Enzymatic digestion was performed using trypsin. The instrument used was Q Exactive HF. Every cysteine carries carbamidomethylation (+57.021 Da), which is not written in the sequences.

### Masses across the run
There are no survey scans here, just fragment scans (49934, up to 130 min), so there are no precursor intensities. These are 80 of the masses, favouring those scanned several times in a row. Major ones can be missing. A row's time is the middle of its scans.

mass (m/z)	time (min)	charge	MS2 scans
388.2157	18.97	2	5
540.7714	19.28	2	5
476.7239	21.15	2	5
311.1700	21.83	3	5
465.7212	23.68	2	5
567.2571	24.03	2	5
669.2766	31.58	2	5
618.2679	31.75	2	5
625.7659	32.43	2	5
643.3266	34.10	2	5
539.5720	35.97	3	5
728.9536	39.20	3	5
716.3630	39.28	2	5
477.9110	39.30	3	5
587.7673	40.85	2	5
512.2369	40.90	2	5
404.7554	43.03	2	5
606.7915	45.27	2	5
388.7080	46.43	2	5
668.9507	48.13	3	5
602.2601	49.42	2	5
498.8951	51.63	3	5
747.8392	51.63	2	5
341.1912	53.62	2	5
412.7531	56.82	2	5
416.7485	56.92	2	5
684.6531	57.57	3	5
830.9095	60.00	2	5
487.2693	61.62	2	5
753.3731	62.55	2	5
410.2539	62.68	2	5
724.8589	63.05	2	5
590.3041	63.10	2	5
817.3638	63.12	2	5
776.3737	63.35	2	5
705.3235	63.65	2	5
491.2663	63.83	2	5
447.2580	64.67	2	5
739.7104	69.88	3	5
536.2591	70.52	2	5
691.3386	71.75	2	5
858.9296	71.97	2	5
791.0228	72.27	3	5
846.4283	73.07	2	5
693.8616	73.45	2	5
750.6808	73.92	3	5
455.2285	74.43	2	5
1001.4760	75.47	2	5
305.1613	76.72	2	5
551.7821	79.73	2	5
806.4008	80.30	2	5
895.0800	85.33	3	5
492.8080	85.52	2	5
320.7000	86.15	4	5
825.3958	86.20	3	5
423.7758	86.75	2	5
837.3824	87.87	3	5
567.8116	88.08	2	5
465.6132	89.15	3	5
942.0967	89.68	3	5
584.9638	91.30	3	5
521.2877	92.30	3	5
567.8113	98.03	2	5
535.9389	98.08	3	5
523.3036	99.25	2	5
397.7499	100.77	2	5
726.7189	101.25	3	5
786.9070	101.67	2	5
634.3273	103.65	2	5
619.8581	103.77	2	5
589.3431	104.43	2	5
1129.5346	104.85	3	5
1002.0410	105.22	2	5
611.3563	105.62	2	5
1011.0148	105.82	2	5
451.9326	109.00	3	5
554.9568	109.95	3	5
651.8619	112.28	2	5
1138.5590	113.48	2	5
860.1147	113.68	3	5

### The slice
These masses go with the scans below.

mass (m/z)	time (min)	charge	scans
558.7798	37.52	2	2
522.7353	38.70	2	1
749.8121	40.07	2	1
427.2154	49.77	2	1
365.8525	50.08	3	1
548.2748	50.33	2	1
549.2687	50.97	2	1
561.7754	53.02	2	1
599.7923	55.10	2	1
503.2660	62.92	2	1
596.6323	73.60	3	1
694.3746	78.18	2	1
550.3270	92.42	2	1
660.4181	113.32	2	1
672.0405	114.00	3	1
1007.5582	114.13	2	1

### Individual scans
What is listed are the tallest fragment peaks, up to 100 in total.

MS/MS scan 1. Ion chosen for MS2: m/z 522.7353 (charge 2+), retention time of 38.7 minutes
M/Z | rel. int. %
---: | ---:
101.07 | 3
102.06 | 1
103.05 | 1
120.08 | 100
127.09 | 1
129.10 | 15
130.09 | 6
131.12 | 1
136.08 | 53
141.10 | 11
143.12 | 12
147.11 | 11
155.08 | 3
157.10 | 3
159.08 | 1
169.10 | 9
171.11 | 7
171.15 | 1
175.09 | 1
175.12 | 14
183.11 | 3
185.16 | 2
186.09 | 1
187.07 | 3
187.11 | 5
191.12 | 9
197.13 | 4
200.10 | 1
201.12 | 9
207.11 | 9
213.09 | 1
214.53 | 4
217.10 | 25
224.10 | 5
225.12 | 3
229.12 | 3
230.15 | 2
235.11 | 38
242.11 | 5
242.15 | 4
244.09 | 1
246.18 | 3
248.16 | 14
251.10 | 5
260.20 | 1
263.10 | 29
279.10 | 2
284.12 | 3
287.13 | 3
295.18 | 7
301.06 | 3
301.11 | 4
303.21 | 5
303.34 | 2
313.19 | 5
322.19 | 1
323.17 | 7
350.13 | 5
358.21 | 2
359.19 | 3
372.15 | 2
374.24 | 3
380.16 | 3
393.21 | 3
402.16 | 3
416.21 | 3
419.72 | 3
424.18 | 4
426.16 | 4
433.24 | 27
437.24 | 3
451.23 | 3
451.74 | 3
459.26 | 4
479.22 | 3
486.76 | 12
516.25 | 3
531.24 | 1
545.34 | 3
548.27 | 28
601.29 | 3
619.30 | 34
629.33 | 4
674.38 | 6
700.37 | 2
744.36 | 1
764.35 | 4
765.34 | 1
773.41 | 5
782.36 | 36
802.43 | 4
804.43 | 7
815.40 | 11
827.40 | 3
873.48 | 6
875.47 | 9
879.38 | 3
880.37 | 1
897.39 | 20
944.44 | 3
Labelled peaks:
m/z 147.11: y1
m/z 248.16: y2
m/z 433.24: y4
m/z 548.27: y5
m/z 619.30: y6
m/z 782.36: y7
m/z 897.39: y8
m/z 263.10: b2
m/z 426.16: b3
m/z 129.10: y1-H2O
m/z 130.09: y1-NH3
m/z 230.15: y2-H2O
m/z 358.21: y3-H2O
m/z 359.19: y3-NH3
m/z 416.21: y4-NH3
m/z 531.24: y5-NH3
m/z 601.29: y6-H2O
m/z 764.35: y7-H2O
m/z 765.34: y7-NH3
m/z 879.38: y8-H2O
m/z 880.37: y8-NH3
m/z 235.11: a2
m/z 159.08: internal AD-CO
m/z 186.09: internal GQ
m/z 187.07: internal AD
m/z 244.09: internal ADG
m/z 251.10: internal DY-CO
m/z 279.10: internal DY
m/z 287.13: internal GQT
m/z 301.11: internal DGQ
m/z 350.13: internal DYA
m/z 372.15: internal ADGQ
m/z 402.16: internal DGQT
m/z 101.07: immonium Q
m/z 120.08: immonium F
m/z 136.08: immonium Y
Proposed peptide: FDYADGQTK
Match confidence: 0.99
Runners-up: none

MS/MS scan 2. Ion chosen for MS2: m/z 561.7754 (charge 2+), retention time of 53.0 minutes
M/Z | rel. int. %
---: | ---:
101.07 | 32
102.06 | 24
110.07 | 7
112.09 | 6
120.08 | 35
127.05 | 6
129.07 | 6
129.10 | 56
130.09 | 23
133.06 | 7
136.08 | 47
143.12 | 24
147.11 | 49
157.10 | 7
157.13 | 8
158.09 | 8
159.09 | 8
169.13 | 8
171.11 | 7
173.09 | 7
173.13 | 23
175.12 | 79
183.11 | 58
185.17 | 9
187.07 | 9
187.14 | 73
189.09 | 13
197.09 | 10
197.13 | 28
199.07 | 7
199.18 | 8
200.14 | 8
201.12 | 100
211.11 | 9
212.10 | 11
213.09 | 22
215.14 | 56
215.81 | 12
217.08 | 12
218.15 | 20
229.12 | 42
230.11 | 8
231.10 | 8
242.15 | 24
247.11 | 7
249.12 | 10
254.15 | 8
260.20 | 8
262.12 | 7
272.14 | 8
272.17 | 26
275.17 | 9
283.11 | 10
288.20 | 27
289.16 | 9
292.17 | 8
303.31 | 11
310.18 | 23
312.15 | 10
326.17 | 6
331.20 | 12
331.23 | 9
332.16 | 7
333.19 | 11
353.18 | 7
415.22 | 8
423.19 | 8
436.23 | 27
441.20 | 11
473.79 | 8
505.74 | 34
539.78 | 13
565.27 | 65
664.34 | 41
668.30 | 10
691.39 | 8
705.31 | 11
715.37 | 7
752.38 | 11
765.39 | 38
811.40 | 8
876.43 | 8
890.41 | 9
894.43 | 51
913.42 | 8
Labelled peaks:
m/z 175.12: y1
m/z 289.16: y2
m/z 436.23: y3
m/z 565.27: y4
m/z 664.34: y5
m/z 765.39: y6
m/z 894.43: y7
m/z 229.12: b2
m/z 158.09: y1-NH3
m/z 272.14: y2-NH3
m/z 876.43: y7-H2O
m/z 211.11: b2-H2O
m/z 441.20: b4-H2O
m/z 102.06: a1
m/z 201.12: a2
m/z 112.09: immonium R-NH3
m/z 120.08: immonium F
Proposed peptide: EVETVEFNR
Match confidence: 0.99
Runners-up: none

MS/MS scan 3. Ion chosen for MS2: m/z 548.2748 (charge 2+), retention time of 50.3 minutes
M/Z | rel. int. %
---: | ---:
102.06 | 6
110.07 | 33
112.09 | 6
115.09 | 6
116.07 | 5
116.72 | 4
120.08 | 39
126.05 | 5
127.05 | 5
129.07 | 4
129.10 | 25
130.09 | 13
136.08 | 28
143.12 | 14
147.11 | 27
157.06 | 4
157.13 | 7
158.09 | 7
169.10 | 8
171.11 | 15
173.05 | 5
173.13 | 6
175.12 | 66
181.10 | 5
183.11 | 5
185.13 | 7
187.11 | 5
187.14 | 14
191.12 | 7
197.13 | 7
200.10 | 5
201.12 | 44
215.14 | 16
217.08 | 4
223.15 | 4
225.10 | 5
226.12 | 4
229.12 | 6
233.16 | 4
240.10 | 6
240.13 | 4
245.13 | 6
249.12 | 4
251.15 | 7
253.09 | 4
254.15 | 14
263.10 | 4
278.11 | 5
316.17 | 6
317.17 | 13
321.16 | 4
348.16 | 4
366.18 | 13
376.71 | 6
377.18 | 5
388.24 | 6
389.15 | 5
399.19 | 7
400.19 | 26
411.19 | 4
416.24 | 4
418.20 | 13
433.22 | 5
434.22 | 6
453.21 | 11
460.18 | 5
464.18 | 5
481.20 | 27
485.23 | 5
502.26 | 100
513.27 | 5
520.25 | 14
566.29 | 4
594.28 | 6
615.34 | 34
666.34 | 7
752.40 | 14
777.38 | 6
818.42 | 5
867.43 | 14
Labelled peaks:
m/z 175.12: y1
m/z 502.26: y4
m/z 615.34: y5
m/z 752.40: y6
m/z 376.71: y6^2+
m/z 867.43: y7
m/z 434.22: y7^2+
m/z 229.12: b2
m/z 481.20: b4
m/z 594.28: b5
m/z 158.09: y1-NH3
m/z 485.23: y4-NH3
m/z 201.12: a2
m/z 453.21: a4
m/z 566.29: a5
m/z 366.18: internal LDH
m/z 102.06: immonium E
m/z 110.07: immonium H
m/z 112.09: immonium R-NH3
Proposed peptide: DLDHLPTER
Match confidence: 0.99
Runners-up: none

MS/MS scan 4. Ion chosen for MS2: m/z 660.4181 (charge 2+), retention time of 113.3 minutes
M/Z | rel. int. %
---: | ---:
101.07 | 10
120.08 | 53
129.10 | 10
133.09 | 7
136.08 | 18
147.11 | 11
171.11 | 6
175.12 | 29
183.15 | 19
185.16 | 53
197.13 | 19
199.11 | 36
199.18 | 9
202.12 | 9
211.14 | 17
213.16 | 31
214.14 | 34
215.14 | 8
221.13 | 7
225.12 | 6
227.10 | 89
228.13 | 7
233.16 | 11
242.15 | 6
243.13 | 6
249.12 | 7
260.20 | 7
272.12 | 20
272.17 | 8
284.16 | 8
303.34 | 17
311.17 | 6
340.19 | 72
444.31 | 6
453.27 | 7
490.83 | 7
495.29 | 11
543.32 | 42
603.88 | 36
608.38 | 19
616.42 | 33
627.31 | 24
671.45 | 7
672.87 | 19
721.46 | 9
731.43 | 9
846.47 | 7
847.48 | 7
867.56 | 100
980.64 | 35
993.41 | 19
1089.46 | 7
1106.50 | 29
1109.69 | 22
Labelled peaks:
m/z 147.11: y1
m/z 260.20: y2
m/z 444.31: y4
m/z 671.45: y6
m/z 867.56: y8
m/z 980.64: y9
m/z 490.83: y9^2+
m/z 1109.69: y10
m/z 603.88: y11^2+
m/z 211.14: b2
m/z 340.19: b3
m/z 453.27: b4
m/z 129.10: y1-H2O
m/z 183.15: a2
m/z 311.17: internal PVN
m/z 495.29: internal PVNLA
m/z 608.38: internal PVNLAL
Proposed peptide: IPELPVNLALLK
Match confidence: 0.99
Runners-up: none

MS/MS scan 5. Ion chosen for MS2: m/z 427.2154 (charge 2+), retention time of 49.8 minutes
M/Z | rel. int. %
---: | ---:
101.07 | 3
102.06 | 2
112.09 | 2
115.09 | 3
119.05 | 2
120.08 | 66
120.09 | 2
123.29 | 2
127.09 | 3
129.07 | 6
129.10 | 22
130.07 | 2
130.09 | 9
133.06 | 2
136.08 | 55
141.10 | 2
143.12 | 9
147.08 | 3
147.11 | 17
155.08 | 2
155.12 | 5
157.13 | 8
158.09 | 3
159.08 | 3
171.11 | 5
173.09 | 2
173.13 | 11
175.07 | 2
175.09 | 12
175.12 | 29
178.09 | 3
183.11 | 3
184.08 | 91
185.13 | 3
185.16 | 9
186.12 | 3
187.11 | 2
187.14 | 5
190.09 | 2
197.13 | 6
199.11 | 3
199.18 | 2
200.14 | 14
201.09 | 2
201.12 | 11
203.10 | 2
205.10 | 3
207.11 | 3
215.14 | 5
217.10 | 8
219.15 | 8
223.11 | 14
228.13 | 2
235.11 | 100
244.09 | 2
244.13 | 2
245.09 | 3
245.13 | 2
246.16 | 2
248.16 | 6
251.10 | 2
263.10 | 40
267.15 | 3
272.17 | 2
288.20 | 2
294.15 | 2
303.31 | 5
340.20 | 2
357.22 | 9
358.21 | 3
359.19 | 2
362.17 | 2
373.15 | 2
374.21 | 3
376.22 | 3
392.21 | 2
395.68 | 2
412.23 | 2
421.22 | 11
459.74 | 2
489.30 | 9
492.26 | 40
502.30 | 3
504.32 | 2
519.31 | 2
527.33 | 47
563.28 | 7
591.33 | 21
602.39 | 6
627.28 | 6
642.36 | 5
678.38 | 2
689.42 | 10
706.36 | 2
Labelled peaks:
m/z 175.12: y1
m/z 421.22: y3
m/z 492.26: y4
m/z 591.33: y5
m/z 263.10: b2
m/z 362.17: b3
m/z 158.09: y1-NH3
m/z 357.22: y3-CH4SO
m/z 527.33: y5-CH4SO
m/z 245.09: b2-H2O
m/z 235.11: a2
m/z 112.09: immonium R-NH3
m/z 120.08: immonium F
Proposed peptide: DFVAVM[Oxidation]R
Match confidence: 0.80
Runners-up: none

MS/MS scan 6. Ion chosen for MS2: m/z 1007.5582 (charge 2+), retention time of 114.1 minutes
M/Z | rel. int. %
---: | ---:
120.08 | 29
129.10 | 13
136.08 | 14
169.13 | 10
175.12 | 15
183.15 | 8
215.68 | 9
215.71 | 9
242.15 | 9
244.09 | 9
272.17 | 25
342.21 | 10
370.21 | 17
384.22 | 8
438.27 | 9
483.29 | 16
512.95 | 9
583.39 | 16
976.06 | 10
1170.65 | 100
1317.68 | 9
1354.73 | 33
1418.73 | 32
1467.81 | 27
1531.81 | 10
Labelled peaks:
m/z 175.12: y1
m/z 272.17: y2
m/z 583.39: y5
m/z 1170.65: y10
m/z 1317.68: y11
m/z 1418.73: y12
m/z 1531.81: y13
m/z 242.15: b3
m/z 370.21: b5
m/z 483.29: b6
m/z 1354.73: y12-CH4SO
m/z 1467.81: y13-CH4SO
m/z 342.21: a5
m/z 120.08: immonium F
Proposed peptide: AAVGALITM[Oxidation]PEFVDVIVPR
Match confidence: 0.99
Runners-up: none

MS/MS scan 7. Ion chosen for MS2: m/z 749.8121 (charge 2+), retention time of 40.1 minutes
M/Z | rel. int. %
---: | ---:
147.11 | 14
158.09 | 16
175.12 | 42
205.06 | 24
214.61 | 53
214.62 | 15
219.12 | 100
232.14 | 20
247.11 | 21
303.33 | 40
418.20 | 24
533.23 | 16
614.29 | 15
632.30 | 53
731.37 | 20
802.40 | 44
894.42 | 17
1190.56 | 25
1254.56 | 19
Labelled peaks:
m/z 175.12: y1
m/z 232.14: y2
m/z 418.20: y4
m/z 533.23: y5
m/z 632.30: y6
m/z 731.37: y7
m/z 802.40: y8
m/z 205.06: b2
m/z 158.09: y1-NH3
m/z 614.29: y6-H2O
Proposed peptide: M[Oxidation]GTDEM[Oxidation]AVVDGEGR
Match confidence: 0.99
Runners-up: none

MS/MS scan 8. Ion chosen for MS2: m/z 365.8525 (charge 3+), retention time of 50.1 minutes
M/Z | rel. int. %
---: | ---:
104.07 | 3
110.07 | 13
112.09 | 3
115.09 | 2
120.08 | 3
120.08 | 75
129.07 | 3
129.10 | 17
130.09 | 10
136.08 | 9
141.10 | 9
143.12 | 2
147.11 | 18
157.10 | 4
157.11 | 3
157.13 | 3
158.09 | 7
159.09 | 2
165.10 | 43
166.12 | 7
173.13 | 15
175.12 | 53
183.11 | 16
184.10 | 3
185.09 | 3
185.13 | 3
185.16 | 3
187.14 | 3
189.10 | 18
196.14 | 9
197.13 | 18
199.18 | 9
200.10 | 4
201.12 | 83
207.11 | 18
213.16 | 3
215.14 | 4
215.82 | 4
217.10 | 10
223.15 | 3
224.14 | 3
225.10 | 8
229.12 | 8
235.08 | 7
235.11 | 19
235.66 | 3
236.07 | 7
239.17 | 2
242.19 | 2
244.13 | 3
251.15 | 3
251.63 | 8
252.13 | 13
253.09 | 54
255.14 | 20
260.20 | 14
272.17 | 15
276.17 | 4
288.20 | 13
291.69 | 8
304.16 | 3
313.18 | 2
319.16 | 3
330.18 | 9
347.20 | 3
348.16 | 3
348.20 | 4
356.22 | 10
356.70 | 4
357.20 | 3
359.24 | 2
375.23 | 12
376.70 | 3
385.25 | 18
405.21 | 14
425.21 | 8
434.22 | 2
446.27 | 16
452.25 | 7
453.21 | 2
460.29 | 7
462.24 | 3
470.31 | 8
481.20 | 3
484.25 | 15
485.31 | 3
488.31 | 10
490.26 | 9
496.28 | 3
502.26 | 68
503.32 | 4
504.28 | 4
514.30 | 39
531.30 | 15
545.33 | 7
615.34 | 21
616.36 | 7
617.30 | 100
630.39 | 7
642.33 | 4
Same neutral mass as scan 3, at another charge and at about the same time. Shared peaks include that scan's b2, b4, y1, y4, y5, y6^2+ and y7^2+.
Labelled peaks:
m/z 175.12: y1
m/z 304.16: y2
m/z 405.21: y3
m/z 502.26: y4
m/z 251.63: y4^2+
m/z 615.34: y5
m/z 376.70: y6^2+
m/z 434.22: y7^2+
m/z 229.12: b2
m/z 481.20: b4
m/z 157.11: y1-H2O
m/z 158.09: y1-NH3
m/z 484.25: y4-H2O
m/z 425.21: y7-H2O^2+
m/z 201.12: a2
m/z 453.21: a4
m/z 348.20: internal HLP
m/z 110.07: immonium H
m/z 112.09: immonium R-NH3
Proposed peptide: DLDHLPTER
Match confidence: 0.99
Runners-up: none

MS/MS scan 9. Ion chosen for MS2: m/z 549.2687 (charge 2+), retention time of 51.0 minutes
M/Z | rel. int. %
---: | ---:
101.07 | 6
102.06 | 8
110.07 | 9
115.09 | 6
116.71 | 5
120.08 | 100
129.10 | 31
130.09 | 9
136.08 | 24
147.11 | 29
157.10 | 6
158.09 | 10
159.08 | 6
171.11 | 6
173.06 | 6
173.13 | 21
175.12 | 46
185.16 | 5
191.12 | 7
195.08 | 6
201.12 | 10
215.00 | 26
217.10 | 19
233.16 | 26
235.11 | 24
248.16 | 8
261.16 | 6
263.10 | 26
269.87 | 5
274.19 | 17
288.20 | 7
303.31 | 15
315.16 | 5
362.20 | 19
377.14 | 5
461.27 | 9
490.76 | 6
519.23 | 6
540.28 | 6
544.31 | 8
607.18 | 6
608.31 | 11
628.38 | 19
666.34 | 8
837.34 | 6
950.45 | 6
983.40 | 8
Labelled peaks:
m/z 147.11: y1
m/z 248.16: y2
m/z 362.20: y3
m/z 461.27: y4
m/z 608.31: y5
m/z 950.45: y8
m/z 263.10: b2
m/z 377.14: b3
m/z 129.10: y1-H2O
m/z 130.09: y1-NH3
m/z 544.31: y5-CH4SO
m/z 235.11: a2
m/z 315.16: internal VNT
m/z 120.08: immonium F
Proposed peptide: FDNIM[Oxidation]VNTK
Match confidence: 0.99
Runners-up: none

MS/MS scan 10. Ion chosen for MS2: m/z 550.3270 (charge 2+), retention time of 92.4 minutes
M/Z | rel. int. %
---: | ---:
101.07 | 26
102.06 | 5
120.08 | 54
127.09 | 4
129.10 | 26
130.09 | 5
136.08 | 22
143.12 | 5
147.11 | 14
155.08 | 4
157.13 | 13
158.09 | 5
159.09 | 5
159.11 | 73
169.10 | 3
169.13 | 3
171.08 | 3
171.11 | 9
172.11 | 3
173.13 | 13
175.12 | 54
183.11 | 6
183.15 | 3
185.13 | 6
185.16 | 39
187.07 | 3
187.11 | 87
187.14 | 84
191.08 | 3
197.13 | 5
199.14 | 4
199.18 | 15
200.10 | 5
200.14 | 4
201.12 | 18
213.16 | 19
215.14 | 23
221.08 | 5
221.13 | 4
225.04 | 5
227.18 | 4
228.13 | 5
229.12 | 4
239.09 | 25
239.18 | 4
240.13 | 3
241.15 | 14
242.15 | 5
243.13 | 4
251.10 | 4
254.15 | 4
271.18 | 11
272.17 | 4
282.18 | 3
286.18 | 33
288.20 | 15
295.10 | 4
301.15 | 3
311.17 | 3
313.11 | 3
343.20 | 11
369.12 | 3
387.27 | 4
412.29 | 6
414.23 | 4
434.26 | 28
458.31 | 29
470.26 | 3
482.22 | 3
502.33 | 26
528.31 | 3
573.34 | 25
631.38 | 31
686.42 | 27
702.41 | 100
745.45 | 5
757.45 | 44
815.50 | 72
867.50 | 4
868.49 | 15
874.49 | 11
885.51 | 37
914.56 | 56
Labelled peaks:
m/z 175.12: y1
m/z 288.20: y2
m/z 387.27: y3
m/z 458.31: y4
m/z 573.34: y5
m/z 686.42: y6
m/z 757.45: y7
m/z 885.51: y8
m/z 215.14: b2
m/z 343.20: b3
m/z 414.23: b4
m/z 158.09: y1-NH3
m/z 271.18: y2-NH3
m/z 867.50: y8-H2O
m/z 868.49: y8-NH3
m/z 434.26: y8-H2O^2+
m/z 197.13: b2-H2O
m/z 187.14: a2
m/z 101.07: immonium Q
Proposed peptide: TLQALDAVIR
Match confidence: 0.99
Runners-up: none
Probably mixed in: SVVIAETIIR, 2+, precursor 550.84. Ions: b2 187.11, b3 286.18, y4 502.33, y5 631.38, y6 702.41, y7 815.50, y8 914.56

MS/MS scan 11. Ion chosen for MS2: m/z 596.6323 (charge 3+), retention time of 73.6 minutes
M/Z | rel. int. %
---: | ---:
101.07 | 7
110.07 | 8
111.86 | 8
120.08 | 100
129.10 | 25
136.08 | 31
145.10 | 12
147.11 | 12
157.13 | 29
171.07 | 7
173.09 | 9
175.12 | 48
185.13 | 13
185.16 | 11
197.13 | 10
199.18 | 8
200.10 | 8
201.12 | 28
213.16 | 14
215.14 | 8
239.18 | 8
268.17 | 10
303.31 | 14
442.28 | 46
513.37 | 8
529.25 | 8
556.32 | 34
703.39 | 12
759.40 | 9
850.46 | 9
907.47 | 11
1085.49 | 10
Labelled peaks:
m/z 175.12: y1
m/z 442.28: y4
m/z 556.32: y5
m/z 703.39: y6
m/z 850.46: y7
m/z 907.47: y8
m/z 1085.49: b10
m/z 197.13: internal PV
m/z 268.17: internal PVA
m/z 101.07: immonium Q
m/z 110.07: immonium H
m/z 120.08: immonium F
Proposed peptide: DGSHKEQVGFFNPVAR
Match confidence: 0.90
Runners-up: none

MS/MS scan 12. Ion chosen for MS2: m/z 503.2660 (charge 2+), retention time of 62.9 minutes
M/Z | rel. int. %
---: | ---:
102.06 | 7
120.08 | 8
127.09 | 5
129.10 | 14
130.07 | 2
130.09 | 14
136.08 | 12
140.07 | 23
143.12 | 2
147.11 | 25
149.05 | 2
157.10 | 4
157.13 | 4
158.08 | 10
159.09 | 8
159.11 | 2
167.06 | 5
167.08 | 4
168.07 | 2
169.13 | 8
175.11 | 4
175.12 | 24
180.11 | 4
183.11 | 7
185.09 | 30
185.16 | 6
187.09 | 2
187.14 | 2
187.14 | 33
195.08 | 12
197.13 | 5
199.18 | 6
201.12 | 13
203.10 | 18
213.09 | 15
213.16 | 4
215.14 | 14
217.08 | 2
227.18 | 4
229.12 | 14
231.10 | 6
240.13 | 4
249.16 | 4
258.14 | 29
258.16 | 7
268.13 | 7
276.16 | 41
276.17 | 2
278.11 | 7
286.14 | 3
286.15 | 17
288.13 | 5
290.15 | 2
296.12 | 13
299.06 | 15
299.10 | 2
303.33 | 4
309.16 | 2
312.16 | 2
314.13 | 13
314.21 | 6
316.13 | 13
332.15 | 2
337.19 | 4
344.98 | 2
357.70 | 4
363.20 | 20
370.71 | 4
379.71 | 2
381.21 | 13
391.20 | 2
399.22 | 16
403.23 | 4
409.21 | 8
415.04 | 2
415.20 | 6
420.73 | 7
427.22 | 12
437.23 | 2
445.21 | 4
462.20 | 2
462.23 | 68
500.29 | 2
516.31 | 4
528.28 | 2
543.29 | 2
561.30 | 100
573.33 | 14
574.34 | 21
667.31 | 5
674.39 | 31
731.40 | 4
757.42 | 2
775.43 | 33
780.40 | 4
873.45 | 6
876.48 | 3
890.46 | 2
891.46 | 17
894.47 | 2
Labelled peaks:
m/z 147.11: y1
m/z 276.16: y2
m/z 462.23: y3
m/z 561.30: y4
m/z 674.39: y5
m/z 775.43: y6
m/z 876.48: y7
m/z 231.10: b2
m/z 332.15: b3
m/z 129.10: y1-H2O
m/z 130.09: y1-NH3
m/z 258.14: y2-H2O
m/z 445.21: y3-NH3
m/z 543.29: y4-H2O
m/z 757.42: y6-H2O
m/z 213.09: b2-H2O
m/z 314.13: b3-H2O
m/z 427.22: b4-H2O
m/z 102.06: a1
m/z 203.10: a2
m/z 185.16: internal IV-CO
m/z 187.14: internal TI-CO
m/z 197.13: internal TI-H2O
m/z 213.16: internal IV
m/z 215.14: internal TI
m/z 258.16: internal VW-CO
m/z 286.15: internal VW
m/z 288.13: internal WE-CO
m/z 314.21: internal TIV
m/z 316.13: internal WE
m/z 415.20: internal VWE
m/z 500.29: internal TIVW
m/z 528.28: internal IVWE
m/z 159.09: immonium W
Proposed peptide: ETTIVWEK
Match confidence: 0.99
Runners-up: none

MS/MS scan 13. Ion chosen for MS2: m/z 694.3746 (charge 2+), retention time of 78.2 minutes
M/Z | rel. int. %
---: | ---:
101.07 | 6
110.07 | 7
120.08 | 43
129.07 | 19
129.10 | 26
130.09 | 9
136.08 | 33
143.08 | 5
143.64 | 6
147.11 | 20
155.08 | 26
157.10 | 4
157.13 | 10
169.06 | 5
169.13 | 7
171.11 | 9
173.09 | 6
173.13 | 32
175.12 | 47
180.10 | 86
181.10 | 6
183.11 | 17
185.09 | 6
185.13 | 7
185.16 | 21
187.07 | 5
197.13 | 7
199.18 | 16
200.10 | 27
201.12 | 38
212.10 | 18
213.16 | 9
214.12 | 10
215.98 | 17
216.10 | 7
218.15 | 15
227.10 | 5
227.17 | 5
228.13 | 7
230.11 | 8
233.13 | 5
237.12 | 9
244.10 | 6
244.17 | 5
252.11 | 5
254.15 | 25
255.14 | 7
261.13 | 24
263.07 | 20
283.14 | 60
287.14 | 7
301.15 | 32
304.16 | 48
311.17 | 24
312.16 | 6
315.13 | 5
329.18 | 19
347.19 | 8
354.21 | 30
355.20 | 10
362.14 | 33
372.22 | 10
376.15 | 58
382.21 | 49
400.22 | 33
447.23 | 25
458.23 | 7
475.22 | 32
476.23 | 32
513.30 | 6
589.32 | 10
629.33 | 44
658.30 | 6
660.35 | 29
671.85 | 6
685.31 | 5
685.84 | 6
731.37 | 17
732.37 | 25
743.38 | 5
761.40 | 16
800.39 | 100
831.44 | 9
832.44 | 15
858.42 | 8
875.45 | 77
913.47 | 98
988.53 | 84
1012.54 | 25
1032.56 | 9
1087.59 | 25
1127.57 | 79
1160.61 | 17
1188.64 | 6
Labelled peaks:
m/z 147.11: y1
m/z 218.15: y2
m/z 347.19: y3
m/z 476.23: y4
m/z 589.32: y5
m/z 660.35: y6
m/z 761.40: y7
m/z 875.45: y8
m/z 988.53: y9
m/z 1087.59: y10
m/z 1188.64: y11
m/z 129.07: b2
m/z 200.10: b3
m/z 301.15: b4
m/z 400.22: b5
m/z 513.30: b6
m/z 129.10: y1-H2O
m/z 130.09: y1-NH3
m/z 201.12: y2-NH3
m/z 329.18: y3-H2O
m/z 458.23: y4-H2O
m/z 858.42: y8-NH3
m/z 283.14: b4-H2O
m/z 382.21: b5-H2O
m/z 101.07: a2
m/z 372.22: a5
m/z 212.10: internal GAT-H2O
m/z 230.11: internal GAT
m/z 287.14: internal NTA
Proposed peptide: AGATVINTAIEEAK
Match confidence: 0.99
Runners-up: none

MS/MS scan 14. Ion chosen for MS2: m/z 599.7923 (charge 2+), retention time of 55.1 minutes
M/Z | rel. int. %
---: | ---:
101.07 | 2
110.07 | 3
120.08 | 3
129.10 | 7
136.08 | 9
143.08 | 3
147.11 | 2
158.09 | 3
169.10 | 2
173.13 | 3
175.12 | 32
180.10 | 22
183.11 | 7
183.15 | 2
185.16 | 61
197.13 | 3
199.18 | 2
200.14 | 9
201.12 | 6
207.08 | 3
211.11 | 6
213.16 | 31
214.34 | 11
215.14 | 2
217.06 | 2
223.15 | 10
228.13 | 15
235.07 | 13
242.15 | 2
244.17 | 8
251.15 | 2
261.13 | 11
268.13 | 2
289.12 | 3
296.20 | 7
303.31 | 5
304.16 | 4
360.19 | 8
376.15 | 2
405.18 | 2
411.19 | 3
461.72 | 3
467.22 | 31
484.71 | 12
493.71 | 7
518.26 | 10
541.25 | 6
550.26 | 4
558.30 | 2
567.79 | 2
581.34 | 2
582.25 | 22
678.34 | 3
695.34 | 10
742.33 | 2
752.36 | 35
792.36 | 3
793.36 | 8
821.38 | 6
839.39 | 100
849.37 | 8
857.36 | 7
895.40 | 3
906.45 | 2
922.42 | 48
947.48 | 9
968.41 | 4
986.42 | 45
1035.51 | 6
Labelled peaks:
m/z 175.12: y1
m/z 304.16: y2
m/z 467.22: y3
m/z 582.25: y4
m/z 695.34: y5
m/z 752.36: y6
m/z 839.39: y7
m/z 986.42: y8
m/z 493.71: y8^2+
m/z 550.26: y9^2+
m/z 213.16: b2
m/z 360.19: b3
m/z 158.09: y1-NH3
m/z 821.38: y7-H2O
m/z 411.19: y7-H2O^2+
m/z 922.42: y8-CH4SO
m/z 968.41: y8-H2O
m/z 461.72: y8-CH4SO^2+
m/z 484.71: y8-H2O^2+
m/z 1035.51: y9-CH4SO
m/z 518.26: y9-CH4SO^2+
m/z 541.25: y9-H2O^2+
m/z 296.20: b3-CH4SO
m/z 185.16: a2
m/z 567.79: precursor-CH4SO^2+
m/z 207.08: internal M[Oxidation]S-CO
m/z 217.06: internal M[Oxidation]S-H2O
m/z 235.07: internal M[Oxidation]S
m/z 261.13: internal LM[Oxidation]
m/z 405.18: internal LM[Oxidation]SG
m/z 136.08: immonium Y
Proposed peptide: VLM[Oxidation]SGLDYER
Match confidence: 0.99
Runners-up: none

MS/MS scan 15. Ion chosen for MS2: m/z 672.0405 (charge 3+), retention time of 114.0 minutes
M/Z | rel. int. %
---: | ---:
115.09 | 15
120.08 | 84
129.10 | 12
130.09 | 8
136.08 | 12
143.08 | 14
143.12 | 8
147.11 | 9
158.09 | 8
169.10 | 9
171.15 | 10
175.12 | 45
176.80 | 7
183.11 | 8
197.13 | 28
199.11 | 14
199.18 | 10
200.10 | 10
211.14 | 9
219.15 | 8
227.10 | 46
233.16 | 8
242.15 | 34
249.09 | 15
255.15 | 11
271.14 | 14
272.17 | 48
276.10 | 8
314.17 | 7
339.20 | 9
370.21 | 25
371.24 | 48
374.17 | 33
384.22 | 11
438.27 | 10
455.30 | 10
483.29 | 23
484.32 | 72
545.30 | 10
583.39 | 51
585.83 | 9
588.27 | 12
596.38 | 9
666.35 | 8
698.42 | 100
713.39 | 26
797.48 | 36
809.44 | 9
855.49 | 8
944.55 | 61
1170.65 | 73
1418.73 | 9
The same neutral mass as scan 6, in a different charge state and at about the same time. Shared peaks include that scan's b3, b5, b6, y1, y2, y5, y10 and y12.
Labelled peaks:
m/z 175.12: y1
m/z 272.17: y2
m/z 371.24: y3
m/z 484.32: y4
m/z 583.39: y5
m/z 698.42: y6
m/z 797.48: y7
m/z 944.55: y8
m/z 1170.65: y10
m/z 585.83: y10^2+
m/z 1418.73: y12
m/z 143.08: b2
m/z 242.15: b3
m/z 370.21: b5
m/z 483.29: b6
m/z 596.38: b7
m/z 158.09: y1-NH3
m/z 255.15: y2-NH3
m/z 115.09: a2
m/z 455.30: a6
m/z 197.13: internal VP
m/z 199.11: internal PE-CO
m/z 227.10: internal PE
m/z 249.09: internal TM[Oxidation]
m/z 314.17: internal VDV
m/z 374.17: internal PEF
m/z 588.27: internal PEFVD
m/z 120.08: immonium F
Proposed peptide: AAVGALITM[Oxidation]PEFVDVIVPR
Match confidence: 0.99
Runners-up: none

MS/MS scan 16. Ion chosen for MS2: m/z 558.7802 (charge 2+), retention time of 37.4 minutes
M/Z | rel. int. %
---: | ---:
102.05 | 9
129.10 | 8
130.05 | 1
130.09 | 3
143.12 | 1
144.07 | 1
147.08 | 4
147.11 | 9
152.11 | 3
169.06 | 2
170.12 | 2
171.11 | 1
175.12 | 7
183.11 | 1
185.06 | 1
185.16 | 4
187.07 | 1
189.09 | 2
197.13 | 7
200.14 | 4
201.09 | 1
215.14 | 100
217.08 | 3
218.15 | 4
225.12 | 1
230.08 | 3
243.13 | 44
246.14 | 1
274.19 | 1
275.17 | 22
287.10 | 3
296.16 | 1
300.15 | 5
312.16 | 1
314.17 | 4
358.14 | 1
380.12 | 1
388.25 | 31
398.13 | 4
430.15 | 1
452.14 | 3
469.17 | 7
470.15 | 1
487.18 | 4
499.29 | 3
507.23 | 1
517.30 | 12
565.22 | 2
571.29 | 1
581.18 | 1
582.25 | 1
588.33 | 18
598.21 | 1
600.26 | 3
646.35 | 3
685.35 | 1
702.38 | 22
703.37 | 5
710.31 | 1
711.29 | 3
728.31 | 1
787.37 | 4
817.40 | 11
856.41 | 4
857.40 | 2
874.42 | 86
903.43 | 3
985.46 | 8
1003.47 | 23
Labelled peaks:
m/z 147.11: y1
m/z 218.15: y2
m/z 275.17: y3
m/z 388.25: y4
m/z 517.30: y5
m/z 588.33: y6
m/z 702.38: y7
m/z 817.40: y8
m/z 874.42: y9
m/z 1003.47: y10
m/z 243.13: b2
m/z 300.15: b3
m/z 600.26: b6
m/z 129.10: y1-H2O
m/z 130.09: y1-NH3
m/z 200.14: y2-H2O
m/z 499.29: y5-H2O
m/z 685.35: y7-NH3
m/z 856.41: y9-H2O
m/z 857.40: y9-NH3
m/z 985.46: y10-H2O
m/z 225.12: b2-H2O
m/z 582.25: b6-H2O
m/z 711.29: b7-H2O
m/z 215.14: a2
m/z 143.12: internal LG-CO
m/z 169.06: internal EG-H2O
m/z 171.11: internal LG
m/z 187.07: internal EG
m/z 201.09: internal AE
m/z 230.08: internal N[Deamidated]N
m/z 287.10: internal GN[Deamidated]N
m/z 296.16: internal AEL-H2O
m/z 314.17: internal AEL
m/z 358.14: internal GN[Deamidated]NA
m/z 430.15: internal N[Deamidated]NAE
m/z 102.05: immonium E
Proposed peptide: LEGN[Deamidated]NAELGAK
Match confidence: 0.85
Runners-up: LEGNN[Deamidated]AELGAK, 0.15
The site of the modification is ambiguous.

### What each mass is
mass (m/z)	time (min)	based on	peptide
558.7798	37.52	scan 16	LEGN[Deamidated]NAELGAK (site uncertain)
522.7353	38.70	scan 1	FDYADGQTK
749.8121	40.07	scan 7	M[Oxidation]GTDEM[Oxidation]AVVDGEGR
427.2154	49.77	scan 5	DFVAVM[Oxidation]R (uncertain)
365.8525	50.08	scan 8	DLDHLPTER
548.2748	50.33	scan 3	DLDHLPTER
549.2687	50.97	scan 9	FDNIM[Oxidation]VNTK
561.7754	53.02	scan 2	EVETVEFNR
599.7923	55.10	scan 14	VLM[Oxidation]SGLDYER
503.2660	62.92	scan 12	ETTIVWEK
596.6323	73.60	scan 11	DGSHKEQVGFFNPVAR
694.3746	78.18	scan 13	AGATVINTAIEEAK
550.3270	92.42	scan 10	TLQALDAVIR
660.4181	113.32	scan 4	IPELPVNLALLK
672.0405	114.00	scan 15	AAVGALITM[Oxidation]PEFVDVIVPR
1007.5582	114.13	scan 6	AAVGALITM[Oxidation]PEFVDVIVPR